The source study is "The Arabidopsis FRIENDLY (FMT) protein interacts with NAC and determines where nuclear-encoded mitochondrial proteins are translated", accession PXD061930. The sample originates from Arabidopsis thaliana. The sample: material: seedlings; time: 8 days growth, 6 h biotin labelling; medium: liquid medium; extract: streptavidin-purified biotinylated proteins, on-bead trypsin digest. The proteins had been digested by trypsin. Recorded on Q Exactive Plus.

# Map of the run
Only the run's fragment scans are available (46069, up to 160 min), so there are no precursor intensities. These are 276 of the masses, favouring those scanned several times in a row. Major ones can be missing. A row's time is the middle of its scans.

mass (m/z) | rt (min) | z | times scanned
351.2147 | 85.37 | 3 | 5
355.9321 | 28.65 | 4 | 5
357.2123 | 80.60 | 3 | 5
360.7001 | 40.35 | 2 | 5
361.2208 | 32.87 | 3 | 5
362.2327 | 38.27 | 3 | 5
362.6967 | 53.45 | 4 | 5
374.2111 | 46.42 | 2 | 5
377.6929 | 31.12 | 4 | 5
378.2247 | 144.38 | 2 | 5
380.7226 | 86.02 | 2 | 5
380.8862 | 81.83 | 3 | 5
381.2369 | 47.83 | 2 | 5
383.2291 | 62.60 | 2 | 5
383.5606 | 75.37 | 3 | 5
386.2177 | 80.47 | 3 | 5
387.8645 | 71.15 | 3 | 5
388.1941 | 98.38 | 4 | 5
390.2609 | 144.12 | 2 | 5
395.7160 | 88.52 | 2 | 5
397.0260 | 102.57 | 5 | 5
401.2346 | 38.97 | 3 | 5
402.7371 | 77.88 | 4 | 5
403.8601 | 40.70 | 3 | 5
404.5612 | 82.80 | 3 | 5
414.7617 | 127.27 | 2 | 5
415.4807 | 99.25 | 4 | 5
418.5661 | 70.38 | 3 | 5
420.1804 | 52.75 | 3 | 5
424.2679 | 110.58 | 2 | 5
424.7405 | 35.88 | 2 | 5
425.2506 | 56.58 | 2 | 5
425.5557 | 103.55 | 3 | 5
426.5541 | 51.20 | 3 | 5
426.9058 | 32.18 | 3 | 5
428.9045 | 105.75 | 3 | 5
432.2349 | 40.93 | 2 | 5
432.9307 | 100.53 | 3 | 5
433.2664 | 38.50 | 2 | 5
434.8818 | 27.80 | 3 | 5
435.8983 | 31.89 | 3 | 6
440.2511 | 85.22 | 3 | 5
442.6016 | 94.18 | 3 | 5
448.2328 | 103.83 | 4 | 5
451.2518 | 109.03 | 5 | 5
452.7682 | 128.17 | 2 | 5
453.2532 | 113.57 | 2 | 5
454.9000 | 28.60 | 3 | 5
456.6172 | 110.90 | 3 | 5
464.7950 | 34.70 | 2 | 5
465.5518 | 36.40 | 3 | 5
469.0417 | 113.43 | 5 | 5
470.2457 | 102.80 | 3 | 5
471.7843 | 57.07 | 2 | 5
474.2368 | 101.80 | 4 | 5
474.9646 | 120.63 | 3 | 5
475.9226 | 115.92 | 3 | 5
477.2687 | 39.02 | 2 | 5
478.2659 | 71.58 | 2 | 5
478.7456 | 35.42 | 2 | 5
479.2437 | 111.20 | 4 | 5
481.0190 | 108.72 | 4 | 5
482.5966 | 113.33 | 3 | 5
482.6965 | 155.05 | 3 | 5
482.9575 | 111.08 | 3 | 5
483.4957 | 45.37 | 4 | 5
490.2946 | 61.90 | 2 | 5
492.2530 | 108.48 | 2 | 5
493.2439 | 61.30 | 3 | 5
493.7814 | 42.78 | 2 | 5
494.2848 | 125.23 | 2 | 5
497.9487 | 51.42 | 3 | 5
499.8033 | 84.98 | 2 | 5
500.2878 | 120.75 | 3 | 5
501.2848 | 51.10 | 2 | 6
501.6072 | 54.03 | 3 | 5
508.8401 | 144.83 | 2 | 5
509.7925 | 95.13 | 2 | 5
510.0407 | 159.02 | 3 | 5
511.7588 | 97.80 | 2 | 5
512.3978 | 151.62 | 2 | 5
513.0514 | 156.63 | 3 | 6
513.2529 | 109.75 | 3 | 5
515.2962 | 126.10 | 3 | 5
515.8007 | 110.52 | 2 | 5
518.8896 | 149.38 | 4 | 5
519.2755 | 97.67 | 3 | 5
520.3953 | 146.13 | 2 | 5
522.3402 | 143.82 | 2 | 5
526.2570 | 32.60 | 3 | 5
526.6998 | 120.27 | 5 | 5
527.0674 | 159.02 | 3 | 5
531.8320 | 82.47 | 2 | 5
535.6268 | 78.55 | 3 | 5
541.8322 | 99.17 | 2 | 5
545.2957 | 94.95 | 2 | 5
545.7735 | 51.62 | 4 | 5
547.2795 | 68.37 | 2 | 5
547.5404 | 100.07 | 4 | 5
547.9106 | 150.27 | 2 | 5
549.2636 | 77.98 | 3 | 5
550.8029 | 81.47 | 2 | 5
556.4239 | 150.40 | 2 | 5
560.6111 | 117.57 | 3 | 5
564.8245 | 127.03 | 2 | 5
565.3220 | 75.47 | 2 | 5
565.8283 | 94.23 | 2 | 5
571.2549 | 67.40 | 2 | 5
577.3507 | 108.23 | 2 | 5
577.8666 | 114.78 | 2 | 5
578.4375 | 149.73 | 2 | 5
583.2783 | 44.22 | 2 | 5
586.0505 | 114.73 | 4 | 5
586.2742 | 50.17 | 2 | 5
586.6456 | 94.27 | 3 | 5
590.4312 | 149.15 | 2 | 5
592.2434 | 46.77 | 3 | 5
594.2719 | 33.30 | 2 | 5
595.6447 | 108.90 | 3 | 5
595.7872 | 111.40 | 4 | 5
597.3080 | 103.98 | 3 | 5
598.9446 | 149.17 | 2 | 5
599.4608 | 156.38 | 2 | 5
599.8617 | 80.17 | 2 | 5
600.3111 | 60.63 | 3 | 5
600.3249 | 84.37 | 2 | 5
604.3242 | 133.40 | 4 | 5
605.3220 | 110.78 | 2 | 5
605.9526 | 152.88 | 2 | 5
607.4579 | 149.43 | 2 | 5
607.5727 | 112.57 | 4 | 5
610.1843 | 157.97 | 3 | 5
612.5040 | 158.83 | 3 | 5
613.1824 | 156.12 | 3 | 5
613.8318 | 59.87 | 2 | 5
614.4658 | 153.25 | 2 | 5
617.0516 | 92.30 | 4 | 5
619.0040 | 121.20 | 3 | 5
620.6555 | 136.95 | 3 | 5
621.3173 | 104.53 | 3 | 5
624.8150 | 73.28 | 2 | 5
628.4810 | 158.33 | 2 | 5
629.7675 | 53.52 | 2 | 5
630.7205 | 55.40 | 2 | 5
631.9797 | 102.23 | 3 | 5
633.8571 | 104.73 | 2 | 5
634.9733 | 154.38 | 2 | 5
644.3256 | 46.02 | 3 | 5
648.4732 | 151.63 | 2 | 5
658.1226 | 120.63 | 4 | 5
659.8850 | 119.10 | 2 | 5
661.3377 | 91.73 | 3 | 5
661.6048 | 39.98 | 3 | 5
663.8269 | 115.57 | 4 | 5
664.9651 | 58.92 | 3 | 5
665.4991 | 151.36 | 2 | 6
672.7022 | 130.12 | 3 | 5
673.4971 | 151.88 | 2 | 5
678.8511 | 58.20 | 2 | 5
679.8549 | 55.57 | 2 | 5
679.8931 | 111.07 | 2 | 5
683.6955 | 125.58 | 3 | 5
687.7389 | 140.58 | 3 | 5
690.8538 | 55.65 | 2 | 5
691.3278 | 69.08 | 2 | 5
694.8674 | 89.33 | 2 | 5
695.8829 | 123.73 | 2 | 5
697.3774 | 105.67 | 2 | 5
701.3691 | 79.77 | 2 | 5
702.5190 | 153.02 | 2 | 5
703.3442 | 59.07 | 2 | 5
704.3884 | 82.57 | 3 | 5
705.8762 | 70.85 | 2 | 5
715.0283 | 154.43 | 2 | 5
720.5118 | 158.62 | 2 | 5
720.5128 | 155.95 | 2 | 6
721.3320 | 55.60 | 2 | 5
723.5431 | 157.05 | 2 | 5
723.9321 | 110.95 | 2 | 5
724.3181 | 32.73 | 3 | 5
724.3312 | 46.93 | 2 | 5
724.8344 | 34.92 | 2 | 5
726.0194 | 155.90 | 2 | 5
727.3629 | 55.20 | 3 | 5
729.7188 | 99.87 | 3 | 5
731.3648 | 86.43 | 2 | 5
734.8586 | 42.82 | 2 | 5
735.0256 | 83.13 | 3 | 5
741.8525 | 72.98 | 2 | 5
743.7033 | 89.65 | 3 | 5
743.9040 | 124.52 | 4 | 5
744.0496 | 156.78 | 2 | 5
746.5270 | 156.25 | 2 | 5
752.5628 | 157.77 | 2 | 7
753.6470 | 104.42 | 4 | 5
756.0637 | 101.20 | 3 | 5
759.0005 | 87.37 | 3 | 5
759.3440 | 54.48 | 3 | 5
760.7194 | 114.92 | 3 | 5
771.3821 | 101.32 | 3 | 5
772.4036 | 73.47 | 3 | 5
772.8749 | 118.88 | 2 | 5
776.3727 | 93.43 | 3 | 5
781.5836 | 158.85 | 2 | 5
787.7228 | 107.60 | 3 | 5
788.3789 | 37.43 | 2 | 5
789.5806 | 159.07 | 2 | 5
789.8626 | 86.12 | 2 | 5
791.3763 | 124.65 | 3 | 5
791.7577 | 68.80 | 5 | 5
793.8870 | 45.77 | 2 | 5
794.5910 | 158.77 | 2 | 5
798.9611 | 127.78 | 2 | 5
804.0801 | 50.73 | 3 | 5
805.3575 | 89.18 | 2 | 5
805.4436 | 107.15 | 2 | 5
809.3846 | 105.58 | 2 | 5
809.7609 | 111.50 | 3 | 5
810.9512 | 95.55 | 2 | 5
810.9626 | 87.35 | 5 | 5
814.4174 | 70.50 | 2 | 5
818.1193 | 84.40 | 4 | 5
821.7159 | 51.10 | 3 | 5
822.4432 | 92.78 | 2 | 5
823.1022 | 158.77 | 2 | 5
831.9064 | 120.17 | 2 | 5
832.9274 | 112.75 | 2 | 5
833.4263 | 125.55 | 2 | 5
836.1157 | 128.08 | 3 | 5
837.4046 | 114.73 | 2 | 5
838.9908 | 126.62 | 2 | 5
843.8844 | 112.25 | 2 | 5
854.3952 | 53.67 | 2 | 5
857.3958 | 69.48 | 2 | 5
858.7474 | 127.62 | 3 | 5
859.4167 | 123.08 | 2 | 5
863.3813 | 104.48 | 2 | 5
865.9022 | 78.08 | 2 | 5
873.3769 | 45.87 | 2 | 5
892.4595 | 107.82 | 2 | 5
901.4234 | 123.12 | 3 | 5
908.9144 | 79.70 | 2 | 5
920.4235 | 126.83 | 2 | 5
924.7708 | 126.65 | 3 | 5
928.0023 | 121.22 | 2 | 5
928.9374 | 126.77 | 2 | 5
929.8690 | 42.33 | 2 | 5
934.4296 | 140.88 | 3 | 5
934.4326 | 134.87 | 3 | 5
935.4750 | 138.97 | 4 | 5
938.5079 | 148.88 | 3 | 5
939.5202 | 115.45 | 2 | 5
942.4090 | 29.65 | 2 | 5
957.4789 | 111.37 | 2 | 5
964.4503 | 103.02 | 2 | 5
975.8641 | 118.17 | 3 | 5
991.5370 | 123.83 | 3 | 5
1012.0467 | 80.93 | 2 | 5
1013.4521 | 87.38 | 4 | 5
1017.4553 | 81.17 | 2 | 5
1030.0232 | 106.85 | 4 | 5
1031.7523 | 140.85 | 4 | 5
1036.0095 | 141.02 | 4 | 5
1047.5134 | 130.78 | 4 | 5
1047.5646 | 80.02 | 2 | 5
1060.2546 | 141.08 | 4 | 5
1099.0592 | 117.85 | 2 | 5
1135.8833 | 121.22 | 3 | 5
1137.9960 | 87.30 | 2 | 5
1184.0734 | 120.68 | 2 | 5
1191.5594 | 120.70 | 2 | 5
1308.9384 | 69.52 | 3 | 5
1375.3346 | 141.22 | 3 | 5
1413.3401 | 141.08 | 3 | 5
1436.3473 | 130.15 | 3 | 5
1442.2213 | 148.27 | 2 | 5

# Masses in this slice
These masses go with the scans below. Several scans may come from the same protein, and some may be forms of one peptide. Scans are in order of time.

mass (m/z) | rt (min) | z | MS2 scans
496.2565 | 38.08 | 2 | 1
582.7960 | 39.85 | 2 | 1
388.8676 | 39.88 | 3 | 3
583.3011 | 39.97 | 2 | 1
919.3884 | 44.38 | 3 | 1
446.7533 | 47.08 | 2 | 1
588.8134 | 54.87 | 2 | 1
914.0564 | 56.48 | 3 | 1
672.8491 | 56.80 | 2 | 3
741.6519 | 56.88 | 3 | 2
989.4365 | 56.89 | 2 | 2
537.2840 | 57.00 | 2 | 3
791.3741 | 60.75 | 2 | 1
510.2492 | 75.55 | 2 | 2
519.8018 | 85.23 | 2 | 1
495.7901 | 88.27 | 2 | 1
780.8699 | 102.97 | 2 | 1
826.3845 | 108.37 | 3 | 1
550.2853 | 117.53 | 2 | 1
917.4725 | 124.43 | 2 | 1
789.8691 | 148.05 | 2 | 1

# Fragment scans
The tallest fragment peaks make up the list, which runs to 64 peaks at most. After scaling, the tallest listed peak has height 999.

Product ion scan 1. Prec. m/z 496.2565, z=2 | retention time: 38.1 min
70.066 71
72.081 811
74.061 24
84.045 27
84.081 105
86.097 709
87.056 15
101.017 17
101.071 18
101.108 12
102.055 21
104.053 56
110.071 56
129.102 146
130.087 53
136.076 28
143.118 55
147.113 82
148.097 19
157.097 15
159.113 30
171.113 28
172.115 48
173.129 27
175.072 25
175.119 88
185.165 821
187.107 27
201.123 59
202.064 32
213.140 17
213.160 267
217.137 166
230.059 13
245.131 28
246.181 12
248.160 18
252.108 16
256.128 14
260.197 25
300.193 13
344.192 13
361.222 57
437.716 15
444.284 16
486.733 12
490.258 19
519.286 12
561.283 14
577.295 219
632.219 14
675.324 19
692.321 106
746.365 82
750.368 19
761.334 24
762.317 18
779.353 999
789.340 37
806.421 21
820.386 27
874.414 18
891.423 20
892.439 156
Plausible peptides:
- VLSDSESVR	0.99
Fragment matches: 779.35 [y7], 185.17 [a2], 72.08 [imm. V], 86.10 [imm. L/I], 213.16 [b2], 577.30 [y5], 892.44 [y8], 692.32 [y6], 175.12 [y1], 201.12 [int(LS)], 361.22 [y3], 159.11 [int(SV-CO)], 187.11 [int(SV)], 84.05 [imm. E-H2O], 173.13 [int(LS-CO)], 102.06 [imm. E], 490.26 [y4], 437.72 [y8-H2O^2], 344.19 [y3-NH3], 300.19 [b3]

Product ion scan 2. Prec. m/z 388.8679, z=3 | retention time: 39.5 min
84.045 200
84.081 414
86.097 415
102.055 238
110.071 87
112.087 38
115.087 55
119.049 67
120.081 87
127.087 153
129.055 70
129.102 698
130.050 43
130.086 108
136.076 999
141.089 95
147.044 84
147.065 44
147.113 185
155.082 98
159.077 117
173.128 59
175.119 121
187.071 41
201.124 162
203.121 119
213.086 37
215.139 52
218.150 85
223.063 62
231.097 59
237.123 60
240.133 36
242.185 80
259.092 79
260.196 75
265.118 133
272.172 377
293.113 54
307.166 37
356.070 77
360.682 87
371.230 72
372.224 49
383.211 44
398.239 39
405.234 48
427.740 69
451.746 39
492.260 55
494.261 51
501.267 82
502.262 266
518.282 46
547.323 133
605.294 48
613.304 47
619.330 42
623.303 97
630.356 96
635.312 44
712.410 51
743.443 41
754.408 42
Plausible peptides:
- YEELKTEPR	0.99
Fragment matches: 136.08 [imm. Y], 86.10 [imm. L/I], 84.08 [imm. K-NH3], 272.17 [y2], 502.26 [y4], 102.06 [imm. E], 84.05 [imm. E-H2O], 265.12 [a2], 175.12 [y1], 630.36 [y5], 501.27 [y8^2], 371.23 [int(ELK)], 427.74 [y7-H2O^2], 492.26 [y8-H2O^2], 293.11 [b2], 372.22 [y6^2], 743.44 [y6], 112.09 [imm. R-NH3], 307.17 [y5-NH3^2]

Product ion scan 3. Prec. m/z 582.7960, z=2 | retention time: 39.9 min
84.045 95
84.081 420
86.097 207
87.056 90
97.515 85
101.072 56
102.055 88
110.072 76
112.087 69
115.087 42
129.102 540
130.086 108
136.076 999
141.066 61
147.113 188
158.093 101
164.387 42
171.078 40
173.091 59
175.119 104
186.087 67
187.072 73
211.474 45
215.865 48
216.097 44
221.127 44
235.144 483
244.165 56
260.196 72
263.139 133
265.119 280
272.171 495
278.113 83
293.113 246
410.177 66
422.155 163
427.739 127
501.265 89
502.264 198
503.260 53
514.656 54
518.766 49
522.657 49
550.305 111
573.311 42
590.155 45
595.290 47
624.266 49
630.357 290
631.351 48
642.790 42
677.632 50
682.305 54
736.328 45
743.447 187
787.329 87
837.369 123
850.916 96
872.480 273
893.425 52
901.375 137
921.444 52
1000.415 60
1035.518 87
The same neutral mass as scan 2, at another charge and at about the same time. The peaks in common include that scan's b2, y1, y2, y4, y5, y6 and y8^2.
Plausible peptides:
- YEELKTEPR	0.99
Fragment matches: 136.08 [imm. Y], 272.17 [y2], 84.08 [imm. K-NH3], 630.36 [y5], 265.12 [a2], 872.48 [y7], 293.11 [b2], 86.10 [imm. L/I], 502.26 [y4], 743.45 [y6], 422.16 [b3], 427.74 [y7-H2O^2], 175.12 [y1], 158.09 [y1-NH3], 84.05 [imm. E-H2O], 501.27 [y8^2], 102.06 [imm. E], 112.09 [imm. R-NH3], 893.43 [b7]

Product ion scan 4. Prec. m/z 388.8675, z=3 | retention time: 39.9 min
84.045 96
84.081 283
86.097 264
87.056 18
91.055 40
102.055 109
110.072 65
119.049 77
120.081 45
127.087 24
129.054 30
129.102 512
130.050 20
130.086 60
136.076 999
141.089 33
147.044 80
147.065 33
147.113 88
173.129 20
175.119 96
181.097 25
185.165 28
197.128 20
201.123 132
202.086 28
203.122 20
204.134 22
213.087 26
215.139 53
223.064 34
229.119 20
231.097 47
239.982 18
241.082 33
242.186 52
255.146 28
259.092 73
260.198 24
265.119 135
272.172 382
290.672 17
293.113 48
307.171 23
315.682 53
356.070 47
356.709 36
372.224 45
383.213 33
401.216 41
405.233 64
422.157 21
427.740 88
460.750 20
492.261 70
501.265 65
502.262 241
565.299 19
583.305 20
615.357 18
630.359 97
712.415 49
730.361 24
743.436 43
Same precursor as scan 2 and at about the same time. The peaks in common include that scan's b2, y1, y2, y4, y5, y6, y6^2 and y8^2.
Plausible peptides:
- YEELKTEPR	0.99
Fragment matches: 136.08 [imm. Y], 272.17 [y2], 84.08 [imm. K-NH3], 86.10 [imm. L/I], 502.26 [y4], 265.12 [a2], 102.06 [imm. E], 630.36 [y5], 175.12 [y1], 84.05 [imm. E-H2O], 427.74 [y7-H2O^2], 259.09 [int(EE)], 492.26 [y8-H2O^2], 501.27 [y8^2], 315.68 [y5^2], 242.19 [int(LK)], 293.11 [b2], 231.10 [int(TE)], 372.22 [y6^2], 743.44 [y6], 401.22 [y3], 241.08 [int(EE-H2O)], 255.15 [y2-NH3], 213.09 [int(TE-H2O)], 307.17 [y5-NH3^2], 422.16 [b3]

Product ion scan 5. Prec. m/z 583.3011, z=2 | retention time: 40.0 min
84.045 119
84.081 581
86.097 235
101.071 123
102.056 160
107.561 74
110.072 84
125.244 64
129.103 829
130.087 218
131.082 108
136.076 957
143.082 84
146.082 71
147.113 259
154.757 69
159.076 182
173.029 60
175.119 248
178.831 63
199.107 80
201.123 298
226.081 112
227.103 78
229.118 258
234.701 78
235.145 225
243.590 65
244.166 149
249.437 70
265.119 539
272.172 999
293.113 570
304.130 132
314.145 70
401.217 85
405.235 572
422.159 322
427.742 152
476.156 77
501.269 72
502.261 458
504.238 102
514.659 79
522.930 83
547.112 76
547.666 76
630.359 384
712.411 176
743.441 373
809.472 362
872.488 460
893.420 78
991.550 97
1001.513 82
Plausible peptides:
- YEELKTEPR picked at isotope +1	0.99
Fragment matches: 272.17 [y2], 136.08 [imm. Y], 84.08 [imm. K-NH3], 293.11 [b2], 265.12 [a2], 872.49 [y7], 502.26 [y4], 630.36 [y5], 743.44 [y6], 422.16 [b3], 175.12 [y1], 86.10 [imm. L/I], 102.06 [imm. E], 427.74 [y7-H2O^2], 84.05 [imm. E-H2O], 401.22 [y3], 1001.51 [y8], 199.11 [int(EP-CO)], 893.42 [b7], 227.10 [int(EP)], 501.27 [y8^2]

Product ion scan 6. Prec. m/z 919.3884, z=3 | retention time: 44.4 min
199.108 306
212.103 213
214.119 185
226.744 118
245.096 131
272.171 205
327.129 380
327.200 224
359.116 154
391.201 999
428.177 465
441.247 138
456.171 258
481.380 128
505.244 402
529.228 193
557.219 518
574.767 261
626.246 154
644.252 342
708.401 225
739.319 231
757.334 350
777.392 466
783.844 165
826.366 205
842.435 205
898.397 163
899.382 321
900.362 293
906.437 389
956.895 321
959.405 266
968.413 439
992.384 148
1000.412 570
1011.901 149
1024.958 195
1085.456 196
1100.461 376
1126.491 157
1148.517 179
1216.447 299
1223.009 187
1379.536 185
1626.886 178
Plausible peptides:
- TPNDESLSN[+0.9840]GSSSTDDNQEGSKNPM[+15.9949]K	0.90
Fragment matches: 391.20 [y3], 1000.41 [y19^2], 557.22 [b5], 777.39 [y7], 428.18 [b4], 968.41 [y19-CH4SO^2], 505.24 [y4], 906.44 [y8], 327.13 [int(PND)], 1100.46 [y21^2], 757.33 [b7], 644.25 [b6], 899.38 [y17^2], 956.90 [y18^2], 199.11 [b2], 959.41 [b9], 574.77 [y10^2], 456.17 [int(PNDE)], 739.32 [b7-H2O], 327.20 [y3-CH4SO], 212.10 [int(PN)], 842.44 [y8-CH4SO], 826.37 [b8-H2O], 529.23 [a5], 1223.01 [b24-H2O^2], 783.84 [y14^2], 626.25 [b6-H2O], 441.25 [y4-CH4SO], 245.10 [int(PM[+15.9949])]

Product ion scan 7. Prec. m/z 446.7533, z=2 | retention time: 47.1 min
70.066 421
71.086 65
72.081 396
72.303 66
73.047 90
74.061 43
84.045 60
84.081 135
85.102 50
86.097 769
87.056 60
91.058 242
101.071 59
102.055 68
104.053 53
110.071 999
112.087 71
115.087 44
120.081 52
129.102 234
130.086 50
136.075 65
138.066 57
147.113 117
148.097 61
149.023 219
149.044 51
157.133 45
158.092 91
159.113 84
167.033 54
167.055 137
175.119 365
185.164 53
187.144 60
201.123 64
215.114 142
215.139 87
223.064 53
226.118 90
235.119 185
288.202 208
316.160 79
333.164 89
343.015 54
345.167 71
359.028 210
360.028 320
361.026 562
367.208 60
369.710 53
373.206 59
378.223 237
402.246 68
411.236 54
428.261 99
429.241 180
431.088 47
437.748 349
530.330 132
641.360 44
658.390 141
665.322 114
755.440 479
Plausible peptides:
- HPQLELR	0.98
Fragment matches: 110.07 [imm. H], 86.10 [imm. L/I], 755.44 [y6], 70.07 [imm. P], 175.12 [y1], 437.75 [parent-H2O^2], 378.22 [y6^2], 288.20 [y2], 235.12 [b2], 658.39 [y5], 530.33 [y4], 158.09 [y1-NH3], 226.12 [int(PQ)], 345.17 [b3-H2O], 112.09 [imm. R-NH3], 102.06 [imm. E], 84.05 [imm. E-H2O], 101.07 [imm. Q], 369.71 [y6-NH3^2], 641.36 [y5-NH3]

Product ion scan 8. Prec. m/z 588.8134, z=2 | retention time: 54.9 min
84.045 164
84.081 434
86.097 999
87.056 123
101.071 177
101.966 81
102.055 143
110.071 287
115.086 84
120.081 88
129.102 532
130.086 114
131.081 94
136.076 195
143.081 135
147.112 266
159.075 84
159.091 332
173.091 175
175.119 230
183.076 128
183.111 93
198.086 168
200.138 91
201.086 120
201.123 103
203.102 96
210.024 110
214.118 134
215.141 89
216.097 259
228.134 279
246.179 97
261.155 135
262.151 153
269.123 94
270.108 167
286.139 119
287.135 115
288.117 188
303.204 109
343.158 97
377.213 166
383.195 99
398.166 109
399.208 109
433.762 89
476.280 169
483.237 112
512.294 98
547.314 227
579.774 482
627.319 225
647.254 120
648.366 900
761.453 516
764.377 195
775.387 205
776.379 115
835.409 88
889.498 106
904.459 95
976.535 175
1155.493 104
Plausible peptides:
- EASQLTAVTTR	0.99
Fragment matches: 86.10 [imm. L/I], 648.37 [y6], 761.45 [y7], 175.12 [y1], 547.31 [y5], 288.12 [b3], 101.07 [imm. Q], 173.09 [a2], 976.54 [y9], 476.28 [y4], 270.11 [b3-H2O], 377.21 [y3], 84.05 [imm. E-H2O], 102.06 [a1], 183.08 [b2-H2O], 201.09 [b2], 287.14 [int(ASQ)], 398.17 [b4-H2O], 889.50 [y8], 269.12 [int(ASQ-H2O)]
Probably mixed in: EPWHDIHSR, charge 2, m/z 588.78; its peaks: 262.15 [y2], 399.21 [y3], 512.29 [y4], 627.32 [y5], 764.38 [y6]

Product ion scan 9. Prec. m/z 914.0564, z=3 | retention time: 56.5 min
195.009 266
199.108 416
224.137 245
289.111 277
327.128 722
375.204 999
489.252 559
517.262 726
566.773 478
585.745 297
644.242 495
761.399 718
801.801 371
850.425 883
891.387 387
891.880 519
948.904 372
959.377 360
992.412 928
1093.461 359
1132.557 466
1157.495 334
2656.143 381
Against scan 6, this peptide measures about 16.00 Da lighter. The peaks in common include scan 6's b2 and b6. Shifted by that mass, divided by the ion's charge: that scan's y3 to 375.20, y4 to 489.25, y7 to 761.40, y10^2 to 566.77, y17^2 to 891.39.
Plausible peptides:
- TPNDESLSN[+0.9840]GSSSTDDNQEGSKNPMK	0.80
Fragment matches: 375.20 [y3], 992.41 [y19^2], 327.13 [int(PND)], 761.40 [y7], 489.25 [y4], 891.88 [y17^2+i], 644.24 [b6], 566.77 [y10^2], 1132.56 [y10], 199.11 [b2], 891.39 [y17^2], 948.90 [y18^2], 959.38 [b9]

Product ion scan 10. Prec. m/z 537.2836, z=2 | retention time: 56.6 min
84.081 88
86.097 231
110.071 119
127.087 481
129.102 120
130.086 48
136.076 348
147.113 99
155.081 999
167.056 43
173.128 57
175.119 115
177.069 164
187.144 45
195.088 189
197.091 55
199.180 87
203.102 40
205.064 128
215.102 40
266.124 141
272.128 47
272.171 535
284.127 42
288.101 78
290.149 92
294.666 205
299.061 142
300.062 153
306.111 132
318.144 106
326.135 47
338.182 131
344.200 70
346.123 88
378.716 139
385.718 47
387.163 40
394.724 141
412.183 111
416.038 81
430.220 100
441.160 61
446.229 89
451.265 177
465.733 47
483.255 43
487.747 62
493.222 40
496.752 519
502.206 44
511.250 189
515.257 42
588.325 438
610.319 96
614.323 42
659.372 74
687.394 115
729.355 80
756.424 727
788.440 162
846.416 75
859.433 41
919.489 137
Plausible peptides:
- GPYPADQVVK	0.99
Fragment matches: 155.08 [b2], 756.42 [y7], 127.09 [a2], 136.08 [imm. Y], 511.25 [int(PADQV)], 378.72 [y7^2], 919.49 [y8], 129.10 [y1-H2O], 412.18 [int(PADQ)], 318.14 [b3], 147.11 [y1], 610.32 [int(PADQVV)], 290.15 [a3], 84.08 [imm. K-NH3], 659.37 [y6], 130.09 [y1-NH3]

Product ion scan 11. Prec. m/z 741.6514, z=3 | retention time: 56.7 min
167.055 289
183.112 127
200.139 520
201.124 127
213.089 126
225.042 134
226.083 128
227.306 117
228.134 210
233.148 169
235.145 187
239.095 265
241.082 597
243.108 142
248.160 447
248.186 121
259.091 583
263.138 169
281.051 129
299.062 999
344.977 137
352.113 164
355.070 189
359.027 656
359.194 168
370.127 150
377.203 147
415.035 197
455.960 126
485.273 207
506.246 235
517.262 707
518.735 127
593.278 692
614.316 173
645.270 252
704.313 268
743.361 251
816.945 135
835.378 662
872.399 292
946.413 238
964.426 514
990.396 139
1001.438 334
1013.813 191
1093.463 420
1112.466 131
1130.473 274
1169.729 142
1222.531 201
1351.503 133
Plausible peptides:
- NLKEEEEEEEENQSEETK	0.99
Fragment matches: 593.28 [y5], 835.38 [y7], 241.08 [int(EE-H2O)], 259.09 [int(EE)], 200.14 [a2], 964.43 [y8], 248.16 [y2], 1093.46 [y9], 1001.44 [b8], 872.40 [b7], 1130.47 [b9], 704.31 [y6-NH3], 743.36 [b6], 946.41 [y8-H2O], 506.25 [y4], 228.13 [b2], 485.27 [b4], 614.32 [b5], 359.19 [y3-H2O], 377.20 [y3], 243.11 [int(NQ)], 1112.47 [b9-H2O]

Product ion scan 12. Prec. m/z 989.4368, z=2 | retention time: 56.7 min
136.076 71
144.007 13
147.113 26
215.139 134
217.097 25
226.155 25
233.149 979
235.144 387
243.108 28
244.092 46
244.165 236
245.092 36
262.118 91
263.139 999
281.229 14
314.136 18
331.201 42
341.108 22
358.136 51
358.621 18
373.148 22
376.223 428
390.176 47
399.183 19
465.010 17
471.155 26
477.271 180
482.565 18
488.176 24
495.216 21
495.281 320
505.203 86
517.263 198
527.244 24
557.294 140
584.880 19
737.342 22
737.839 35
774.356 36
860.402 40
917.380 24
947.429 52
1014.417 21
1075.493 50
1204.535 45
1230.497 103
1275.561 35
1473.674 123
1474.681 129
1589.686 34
Plausible peptides:
- FNQDPTAEQSSSEPTDPK	0.99
Fragment matches: 244.17 [y2], 557.29 [y5], 1474.68 [y14+i], 1473.67 [y14], 262.12 [b2], 505.20 [b4], 947.43 [y9], 358.14 [int(NQD)], 1075.49 [y10], 390.18 [b3], 1204.54 [y11], 860.40 [y8], 245.09 [b2-NH3], 1275.56 [y12], 737.84 [y14^2+i], 147.11 [y1], 226.16 [y2-H2O], 527.24 [int(PTAEQ)], 488.18 [b4-NH3], 737.34 [y14^2], 373.15 [b3-NH3], 1014.42 [b9-NH3], 314.14 [int(DPT)]

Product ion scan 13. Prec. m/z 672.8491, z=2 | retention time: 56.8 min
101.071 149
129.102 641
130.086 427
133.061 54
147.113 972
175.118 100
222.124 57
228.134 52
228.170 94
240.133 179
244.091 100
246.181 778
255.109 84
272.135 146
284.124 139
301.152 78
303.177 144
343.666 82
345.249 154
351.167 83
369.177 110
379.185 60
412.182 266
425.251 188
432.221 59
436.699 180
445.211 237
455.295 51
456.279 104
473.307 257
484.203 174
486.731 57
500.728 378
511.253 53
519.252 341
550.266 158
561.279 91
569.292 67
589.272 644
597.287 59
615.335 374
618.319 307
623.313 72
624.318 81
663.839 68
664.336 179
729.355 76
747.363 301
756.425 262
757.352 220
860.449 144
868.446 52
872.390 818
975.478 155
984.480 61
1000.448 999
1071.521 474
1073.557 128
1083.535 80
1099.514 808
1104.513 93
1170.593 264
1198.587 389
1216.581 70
Relative to scan 10, the neutral mass is about 271.13 Da heavier. Shared peaks include scan 10's y1 and y7. Moved by the same mass: scan 10's b3 to 589.27 (b5 here).
Plausible peptides:
- DRGPYPADQVVK	0.99
Fragment matches: 1000.45 [b9], 147.11 [y1], 872.39 [b8], 1099.51 [b10], 246.18 [y2], 589.27 [b5], 129.10 [y1-H2O], 1071.52 [a10], 130.09 [y1-NH3], 1198.59 [b11], 500.73 [b9^2], 615.34 [y11^2], 412.18 [int(PADQ)], 1170.59 [a11], 756.43 [y7], 473.31 [y4], 436.70 [b8^2], 664.34 [parent-NH3^2], 550.27 [b10^2], 345.25 [y3], 101.07 [imm. Q], 272.14 [b2], 284.12 [int(PAD)], 1073.56 [y10], 456.28 [y4-NH3], 244.09 [int(DQ)], 228.17 [y2-H2O], 561.28 [a5], 255.11 [b2-NH3], 343.67 [b6^2], 663.84 [parent-H2O^2], 379.19 [b7^2], 511.25 [int(PADQV)], 228.13 [int(QV)], 455.30 [y4-H2O]

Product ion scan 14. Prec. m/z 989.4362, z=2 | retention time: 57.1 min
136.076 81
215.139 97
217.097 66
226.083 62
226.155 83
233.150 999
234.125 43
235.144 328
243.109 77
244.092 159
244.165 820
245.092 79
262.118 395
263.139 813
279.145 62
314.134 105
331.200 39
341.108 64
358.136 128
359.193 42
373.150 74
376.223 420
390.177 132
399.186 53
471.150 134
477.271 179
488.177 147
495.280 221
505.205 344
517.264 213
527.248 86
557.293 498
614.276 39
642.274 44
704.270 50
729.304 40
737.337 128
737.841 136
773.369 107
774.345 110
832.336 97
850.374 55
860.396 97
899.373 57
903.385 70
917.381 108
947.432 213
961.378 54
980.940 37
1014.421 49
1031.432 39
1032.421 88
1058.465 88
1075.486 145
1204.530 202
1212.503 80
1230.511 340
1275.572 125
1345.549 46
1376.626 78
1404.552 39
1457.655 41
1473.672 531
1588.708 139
The same precursor as scan 12 and at about the same time. Shared peaks include that scan's y5, y8, y9, y10, y11, y12, y14 and y14^2.
Plausible peptides:
- FNQDPTAEQSSSEPTDPK	0.99
Fragment matches: 244.17 [y2], 1473.67 [y14], 557.29 [y5], 262.12 [b2], 505.21 [b4], 947.43 [y9], 1204.53 [y11], 244.09 [int(QD)], 488.18 [b4-NH3], 1075.49 [y10], 1588.71 [y15], 737.84 [y14^2+i], 390.18 [b3], 737.34 [y14^2], 358.14 [int(NQD)], 1275.57 [y12], 774.35 [b7], 773.37 [y7], 314.13 [int(DPT)], 860.40 [y8], 1058.47 [y10-NH3], 527.25 [int(PTAEQ)], 226.16 [y2-H2O], 245.09 [b2-NH3], 1376.63 [y13], 243.11 [int(NQ)], 373.15 [b3-NH3], 903.39 [b8], 850.37 [y16-NH3^2], 399.19 [int(PTAE)], 1014.42 [b9-NH3], 234.13 [a2], 359.19 [y3], 614.28 [int(PTAEQS)], 1404.55 [b13-NH3]

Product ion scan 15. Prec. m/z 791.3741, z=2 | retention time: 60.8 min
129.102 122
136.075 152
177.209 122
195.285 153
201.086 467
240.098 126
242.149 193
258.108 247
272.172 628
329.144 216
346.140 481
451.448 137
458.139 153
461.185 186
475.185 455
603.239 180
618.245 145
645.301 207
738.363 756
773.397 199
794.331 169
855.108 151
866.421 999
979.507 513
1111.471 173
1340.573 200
Plausible peptides:
- [-17.0265]-QYAEQIQGGSQHPR	0.90
Fragment matches: 866.42 [y8], 738.36 [y7], 272.17 [y2], 979.51 [y9], 346.14 [b3], 201.09 [int(AE)], 475.19 [b4], 258.11 [int(EQ)], 329.14 [int(AEQ)], 242.15 [int(QI)], 603.24 [b5], 136.08 [imm. Y], 240.10 [int(EQ-H2O)]

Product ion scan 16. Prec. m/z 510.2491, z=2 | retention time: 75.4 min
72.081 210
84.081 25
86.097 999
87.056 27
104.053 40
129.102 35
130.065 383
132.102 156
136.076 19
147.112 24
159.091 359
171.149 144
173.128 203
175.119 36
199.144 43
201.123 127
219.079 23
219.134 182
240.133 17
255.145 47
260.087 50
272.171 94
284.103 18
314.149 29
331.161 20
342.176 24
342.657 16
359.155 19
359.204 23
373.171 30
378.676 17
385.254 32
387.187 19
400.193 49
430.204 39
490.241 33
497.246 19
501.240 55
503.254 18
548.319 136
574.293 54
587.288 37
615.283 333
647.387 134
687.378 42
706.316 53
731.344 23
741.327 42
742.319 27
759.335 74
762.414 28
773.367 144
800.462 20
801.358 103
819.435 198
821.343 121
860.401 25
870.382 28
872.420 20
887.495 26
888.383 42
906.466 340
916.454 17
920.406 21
Plausible peptides:
- RGSEANWSL	0.99
Fragment matches: 86.10 [imm. L/I], 159.09 [imm. W], 615.28 [b6], 219.13 [y2], 132.10 [y1], 773.37 [a7], 201.12 [y2-H2O], 801.36 [b7], 501.24 [b5], 430.20 [b4], 587.29 [a6], 870.38 [b8-H2O], 87.06 [imm. N]
Probably mixed in: ISGDVYIPR, charge 2, m/z 510.28; its peaks: 175.12 [y1], 272.17 [y2], 373.17 [b4], 385.25 [y3], 548.32 [y4], 647.39 [y5], 762.41 [y6], 819.44 [y7], 906.47 [y8]

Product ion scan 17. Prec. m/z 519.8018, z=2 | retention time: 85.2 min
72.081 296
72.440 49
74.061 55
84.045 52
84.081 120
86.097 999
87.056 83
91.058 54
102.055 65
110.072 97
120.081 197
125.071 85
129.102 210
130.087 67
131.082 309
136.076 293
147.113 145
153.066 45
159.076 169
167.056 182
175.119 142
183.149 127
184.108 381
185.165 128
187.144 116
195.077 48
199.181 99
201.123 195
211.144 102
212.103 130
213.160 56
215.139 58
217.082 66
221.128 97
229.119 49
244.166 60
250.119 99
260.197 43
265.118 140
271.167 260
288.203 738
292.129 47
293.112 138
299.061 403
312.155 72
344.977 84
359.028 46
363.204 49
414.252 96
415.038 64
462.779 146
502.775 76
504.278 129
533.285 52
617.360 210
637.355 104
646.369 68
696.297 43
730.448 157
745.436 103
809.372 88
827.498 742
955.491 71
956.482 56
Plausible peptides:
- NPPLLTDIR	0.99
Fragment matches: 86.10 [imm. L/I], 827.50 [y7], 288.20 [y2], 184.11 [a2], 617.36 [y5], 201.12 [int(DI-CO)], 730.45 [y6], 462.78 [y8^2], 175.12 [y1], 212.10 [b2], 504.28 [y4], 183.15 [int(PL-CO)], 187.14 [int(LT-CO)], 637.36 [int(PPLLTD)], 211.14 [int(PL)], 414.25 [y7^2], 87.06 [a1], 217.08 [int(TD)], 215.14 [int(LT)], 74.06 [imm. T], 229.12 [int(DI)], 195.08 [b2-NH3], 292.13 [b3-NH3]

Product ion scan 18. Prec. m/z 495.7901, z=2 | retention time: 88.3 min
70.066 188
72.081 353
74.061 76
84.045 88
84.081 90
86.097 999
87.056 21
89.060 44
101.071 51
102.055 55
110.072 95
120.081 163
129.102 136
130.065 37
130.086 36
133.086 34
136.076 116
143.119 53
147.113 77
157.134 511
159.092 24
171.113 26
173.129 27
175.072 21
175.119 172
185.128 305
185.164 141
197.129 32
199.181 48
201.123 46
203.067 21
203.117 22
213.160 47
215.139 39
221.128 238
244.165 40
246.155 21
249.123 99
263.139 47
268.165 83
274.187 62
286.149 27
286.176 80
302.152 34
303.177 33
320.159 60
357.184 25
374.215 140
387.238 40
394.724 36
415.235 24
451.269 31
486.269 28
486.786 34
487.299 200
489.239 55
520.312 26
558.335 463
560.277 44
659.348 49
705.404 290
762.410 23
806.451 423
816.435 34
Plausible peptides:
- ALTFALAQR	0.99
Fragment matches: 86.10 [imm. L/I], 157.13 [a2], 558.34 [y5], 806.45 [y7], 185.13 [b2], 705.40 [y6], 221.13 [int(TF-CO)], 487.30 [y4], 175.12 [y1], 120.08 [imm. F], 374.22 [y3], 249.12 [int(TF)], 84.05 [imm. Q-NH3], 268.17 [b3-H2O], 286.18 [b3], 74.06 [imm. T], 320.16 [int(TFA)], 101.07 [imm. Q], 215.14 [int(LT)], 394.72 [y7-H2O^2], 302.15 [int(TFA-H2O)], 486.79 [parent-H2O^2], 303.18 [y2], 197.13 [int(LT-H2O)], 451.27 [y8-H2O^2], 486.27 [b5-H2O], 286.15 [y2-NH3], 357.18 [y3-NH3], 415.24 [b4-H2O]

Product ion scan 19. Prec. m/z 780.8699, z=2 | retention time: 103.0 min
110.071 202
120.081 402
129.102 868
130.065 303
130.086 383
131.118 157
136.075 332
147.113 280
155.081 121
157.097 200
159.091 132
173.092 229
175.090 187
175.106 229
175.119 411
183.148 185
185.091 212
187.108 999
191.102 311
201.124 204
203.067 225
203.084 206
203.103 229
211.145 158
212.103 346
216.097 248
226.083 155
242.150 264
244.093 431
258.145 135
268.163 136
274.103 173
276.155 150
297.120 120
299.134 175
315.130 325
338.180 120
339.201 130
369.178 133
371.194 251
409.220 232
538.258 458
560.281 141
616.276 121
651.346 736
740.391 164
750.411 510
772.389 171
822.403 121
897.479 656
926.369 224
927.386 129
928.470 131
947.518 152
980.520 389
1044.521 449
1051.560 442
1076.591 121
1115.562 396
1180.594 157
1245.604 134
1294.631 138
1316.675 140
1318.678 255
Plausible peptides:
- TTNEAM[+15.9949]FVIEAYR	0.99
Fragment matches: 651.35 [y5], 897.48 [y7], 750.41 [y6], 538.26 [y4], 1044.52 [y8], 1051.56 [y9-CH4SO], 175.12 [y1], 120.08 [imm. F], 1115.56 [y9], 980.52 [y8-CH4SO], 136.08 [imm. Y], 315.13 [int(NEA)], 409.22 [y3], 203.10 [b2], 175.11 [a2], 185.09 [b2-H2O], 299.13 [b3-H2O], 1180.59 [y10-CH4SO], 297.12 [int(NEA-H2O)], 338.18 [y2]

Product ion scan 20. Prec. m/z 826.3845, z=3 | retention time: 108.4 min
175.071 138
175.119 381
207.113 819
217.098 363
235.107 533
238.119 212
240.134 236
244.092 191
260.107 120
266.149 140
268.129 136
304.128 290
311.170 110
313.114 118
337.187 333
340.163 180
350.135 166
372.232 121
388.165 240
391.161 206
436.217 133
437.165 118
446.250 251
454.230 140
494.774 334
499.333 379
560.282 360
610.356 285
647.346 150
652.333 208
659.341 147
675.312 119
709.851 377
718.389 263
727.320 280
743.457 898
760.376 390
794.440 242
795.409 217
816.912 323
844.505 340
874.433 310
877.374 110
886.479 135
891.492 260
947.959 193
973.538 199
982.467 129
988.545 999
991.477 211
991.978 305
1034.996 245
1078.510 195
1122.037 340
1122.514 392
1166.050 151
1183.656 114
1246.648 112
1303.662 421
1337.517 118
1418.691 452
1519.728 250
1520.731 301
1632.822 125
Plausible peptides:
- FSSSSSFDLTN[+0.9840]GGSEETPFPVKR	0.99
Fragment matches: 743.46 [y6], 207.11 [a2], 235.11 [b2], 1418.69 [y13], 1303.66 [y12], 760.38 [y14^2], 175.12 [y1], 499.33 [y4], 709.85 [y13^2], 217.10 [b2-H2O], 844.51 [y7], 1122.04 [y21^2], 816.91 [y15^2], 874.43 [y16^2], 991.98 [y18^2+i], 1520.73 [y14+i], 304.13 [b3-H2O], 1519.73 [y14], 1035.00 [y19^2], 991.48 [y18^2], 652.33 [y12^2], 391.16 [b4-H2O], 973.54 [y8], 1078.51 [y20^2], 947.96 [y17^2], 350.14 [int(SFD)], 175.07 [int(SS)], 982.47 [y18-H2O^2], 1632.82 [y15], 372.23 [y6^2], 437.17 [int(SSFD)], 1246.65 [y11]

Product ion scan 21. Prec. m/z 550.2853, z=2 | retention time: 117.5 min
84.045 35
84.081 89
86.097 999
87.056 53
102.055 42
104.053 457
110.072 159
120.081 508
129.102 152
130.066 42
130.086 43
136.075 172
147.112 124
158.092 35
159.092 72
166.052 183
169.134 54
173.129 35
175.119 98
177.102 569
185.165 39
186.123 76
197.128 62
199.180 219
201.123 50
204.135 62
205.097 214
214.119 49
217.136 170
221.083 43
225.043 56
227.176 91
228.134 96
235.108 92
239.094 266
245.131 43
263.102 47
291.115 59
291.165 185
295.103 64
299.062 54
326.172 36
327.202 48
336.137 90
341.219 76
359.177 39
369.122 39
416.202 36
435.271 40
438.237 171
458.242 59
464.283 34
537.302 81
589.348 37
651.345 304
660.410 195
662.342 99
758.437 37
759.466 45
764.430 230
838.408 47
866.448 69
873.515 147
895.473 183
Plausible peptides:
- GFMINVFSGK	0.99
Fragment matches: 86.10 [imm. L/I], 177.10 [a2], 120.08 [imm. F], 104.05 [imm. M], 651.35 [y6], 764.43 [y7], 205.10 [b2], 291.17 [y3], 895.47 [y8], 438.24 [y4], 217.14 [int(MI-CO)], 129.10 [y1-H2O], 147.11 [y1], 662.34 [b6], 228.13 [int(IN)], 235.11 [int(FS)], 336.14 [b3], 84.08 [imm. K-NH3], 537.30 [y5], 186.12 [y2-H2O], 204.14 [y2], 458.24 [int(MINV)], 87.06 [imm. N], 214.12 [int(NV)], 327.20 [int(INV)], 245.13 [int(MI)], 130.09 [y1-NH3], 359.18 [int(MIN)], 326.17 [y6^2]
Probably mixed in: ILNVPVGFLK, charge 2, m/z 550.35; its peaks: 227.18 [b2], 341.22 [b3], 464.28 [y4], 660.41 [y6], 873.52 [y8]

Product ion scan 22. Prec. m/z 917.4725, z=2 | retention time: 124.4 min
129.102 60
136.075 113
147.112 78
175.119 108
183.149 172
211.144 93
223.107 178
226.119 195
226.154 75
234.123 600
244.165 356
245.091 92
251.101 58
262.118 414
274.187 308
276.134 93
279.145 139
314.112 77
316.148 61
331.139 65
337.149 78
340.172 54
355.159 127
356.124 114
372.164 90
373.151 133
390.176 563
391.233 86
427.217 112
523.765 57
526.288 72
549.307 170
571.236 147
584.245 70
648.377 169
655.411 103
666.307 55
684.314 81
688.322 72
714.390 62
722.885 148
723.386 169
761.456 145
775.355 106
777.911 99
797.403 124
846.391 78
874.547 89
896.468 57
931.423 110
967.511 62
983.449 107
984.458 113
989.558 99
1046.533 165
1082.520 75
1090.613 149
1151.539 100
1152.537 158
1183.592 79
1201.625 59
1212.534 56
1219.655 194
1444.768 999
Plausible peptides:
- NFQPQETDIIVASFPK	0.99
Fragment matches: 1444.77 [y13], 234.12 [a2], 390.18 [b3], 262.12 [b2], 244.17 [y2], 226.12 [int(QP)], 1219.66 [y11], 549.31 [y5], 723.39 [y13^2+i], 648.38 [y6], 1090.61 [y10], 722.89 [y13^2], 571.24 [int(PQETD)], 761.46 [y7], 373.15 [b3-NH3], 355.16 [int(PQE)], 989.56 [y9], 777.91 [y14-H2O^2], 276.13 [int(FQ)], 245.09 [b2-NH3], 372.16 [b3-H2O], 874.55 [y8], 391.23 [y3], 684.31 [int(PQETDI)], 337.15 [int(PQE-H2O)], 147.11 [y1], 226.15 [y2-H2O], 129.10 [y1-H2O]

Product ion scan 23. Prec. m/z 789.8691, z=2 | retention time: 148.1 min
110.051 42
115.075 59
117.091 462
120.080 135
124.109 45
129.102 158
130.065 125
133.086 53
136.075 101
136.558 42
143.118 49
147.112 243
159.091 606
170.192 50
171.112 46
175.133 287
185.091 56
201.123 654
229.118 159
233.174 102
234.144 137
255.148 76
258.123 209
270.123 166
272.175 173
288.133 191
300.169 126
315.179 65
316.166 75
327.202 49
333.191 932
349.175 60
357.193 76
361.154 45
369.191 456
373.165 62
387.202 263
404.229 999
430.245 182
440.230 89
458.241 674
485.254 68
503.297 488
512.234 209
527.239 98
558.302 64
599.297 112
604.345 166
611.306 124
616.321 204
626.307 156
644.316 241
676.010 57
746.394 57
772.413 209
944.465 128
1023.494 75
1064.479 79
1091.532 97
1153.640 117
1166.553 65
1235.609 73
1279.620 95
Plausible peptides:
- DLDGSFSFVVYDSK	0.99
Fragment matches: 201.12 [a2], 147.11 [y1], 512.23 [y4], 229.12 [b2], 129.10 [y1-H2O], 234.14 [y2], 120.08 [imm. F], 944.47 [y8], 611.31 [y5], 136.08 [imm. Y], 1091.53 [y9], 1235.61 [y11], 349.18 [y3]

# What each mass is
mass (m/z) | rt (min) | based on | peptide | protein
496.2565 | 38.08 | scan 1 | VLSDSESVR | NTMC2T6.1
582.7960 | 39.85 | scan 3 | YEELKTEPR | SOT8 (or a close relative)
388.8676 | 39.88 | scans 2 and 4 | YEELKTEPR | SOT8 (or a close relative)
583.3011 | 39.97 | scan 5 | YEELKTEPR picked at isotope +1 | SOT8 (or a close relative)
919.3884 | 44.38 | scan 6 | TPNDESLSN[+0.9840]GSSSTDDNQEGSKNPM[+15.9949]K | NTMC2T6.1
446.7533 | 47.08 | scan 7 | HPQLELR | EIF(ISO)4G2
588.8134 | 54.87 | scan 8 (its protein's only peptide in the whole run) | EASQLTAVTTR | PRP8A (or a close relative) (rests on one peptide)
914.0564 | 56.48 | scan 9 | TPNDESLSN[+0.9840]GSSSTDDNQEGSKNPMK (uncertain) | NTMC2T6.1, if the peptide is right
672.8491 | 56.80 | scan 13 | DRGPYPADQVVK | AT4g27450/F27G19_50 (Q93V62)
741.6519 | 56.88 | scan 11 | NLKEEEEEEEENQSEETK | SOT8
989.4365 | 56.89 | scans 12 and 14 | FNQDPTAEQSSSEPTDPK | hypothetical protein (A0A178VRF4)
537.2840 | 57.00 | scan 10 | GPYPADQVVK | AT4g27450/F27G19_50 (Q93V62)
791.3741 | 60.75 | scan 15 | [-17.0265]-QYAEQIQGGSQHPR | At1g63010
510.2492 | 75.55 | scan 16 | RGSEANWSL | AT4g27450/F27G19_50 (Q93V62)
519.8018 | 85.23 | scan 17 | NPPLLTDIR | NTMC2T6.1
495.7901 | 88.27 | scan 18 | ALTFALAQR | SOT8
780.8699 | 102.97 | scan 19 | TTNEAM[+15.9949]FVIEAYR | AT4g27450/F27G19_50 (Q93V62)
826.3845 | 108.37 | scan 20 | FSSSSSFDLTN[+0.9840]GGSEETPFPVKR | EIF(ISO)4G2
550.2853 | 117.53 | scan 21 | GFMINVFSGK | hypothetical protein (A0A178VRF4)
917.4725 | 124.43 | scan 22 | NFQPQETDIIVASFPK | SOT8
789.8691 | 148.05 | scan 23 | DLDGSFSFVVYDSK | AT4g27450/F27G19_50 (Q93V62)

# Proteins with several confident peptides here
- Scans 1, 6 and 17: 3 peptides of C2 domain-containing protein At1g53590 (NTMC2T6.1, Q93XX4). These scans cover residues 65-73, 125-133 and 488-513 of its 751 residues. Scan 9 may belong here too.
- Scans 2, 3, 4, 5, 11, 18 and 22: 4 peptides of Cytosolic sulfotransferase 8 (SOT8, Q9FX56). These scans cover residues 9-26, 65-80, 88-96 and 231-239 of its 331 residues. 1 of the peptides could also come from a close relative.
- Scans 7 and 20: 2 peptides of Eukaryotic translation initiation factor isoform 4G-2 (EIF(ISO)4G2, O82233). These scans cover residues 28-50 and 379-385 of its 747 residues.
- Scans 10, 13, 16, 19 and 23: 5 peptides of AT4g27450/F27G19_50 (At4g27450, Q93V62). These scans cover residues 102-114, 118-143 and 242-250 of its 250 residues.
- Scans 12, 14 and 21: 2 peptides of hypothetical protein (At2g40435, A0A178VRF4). These scans cover residues 50-67 and 79-88 of its 158 residues.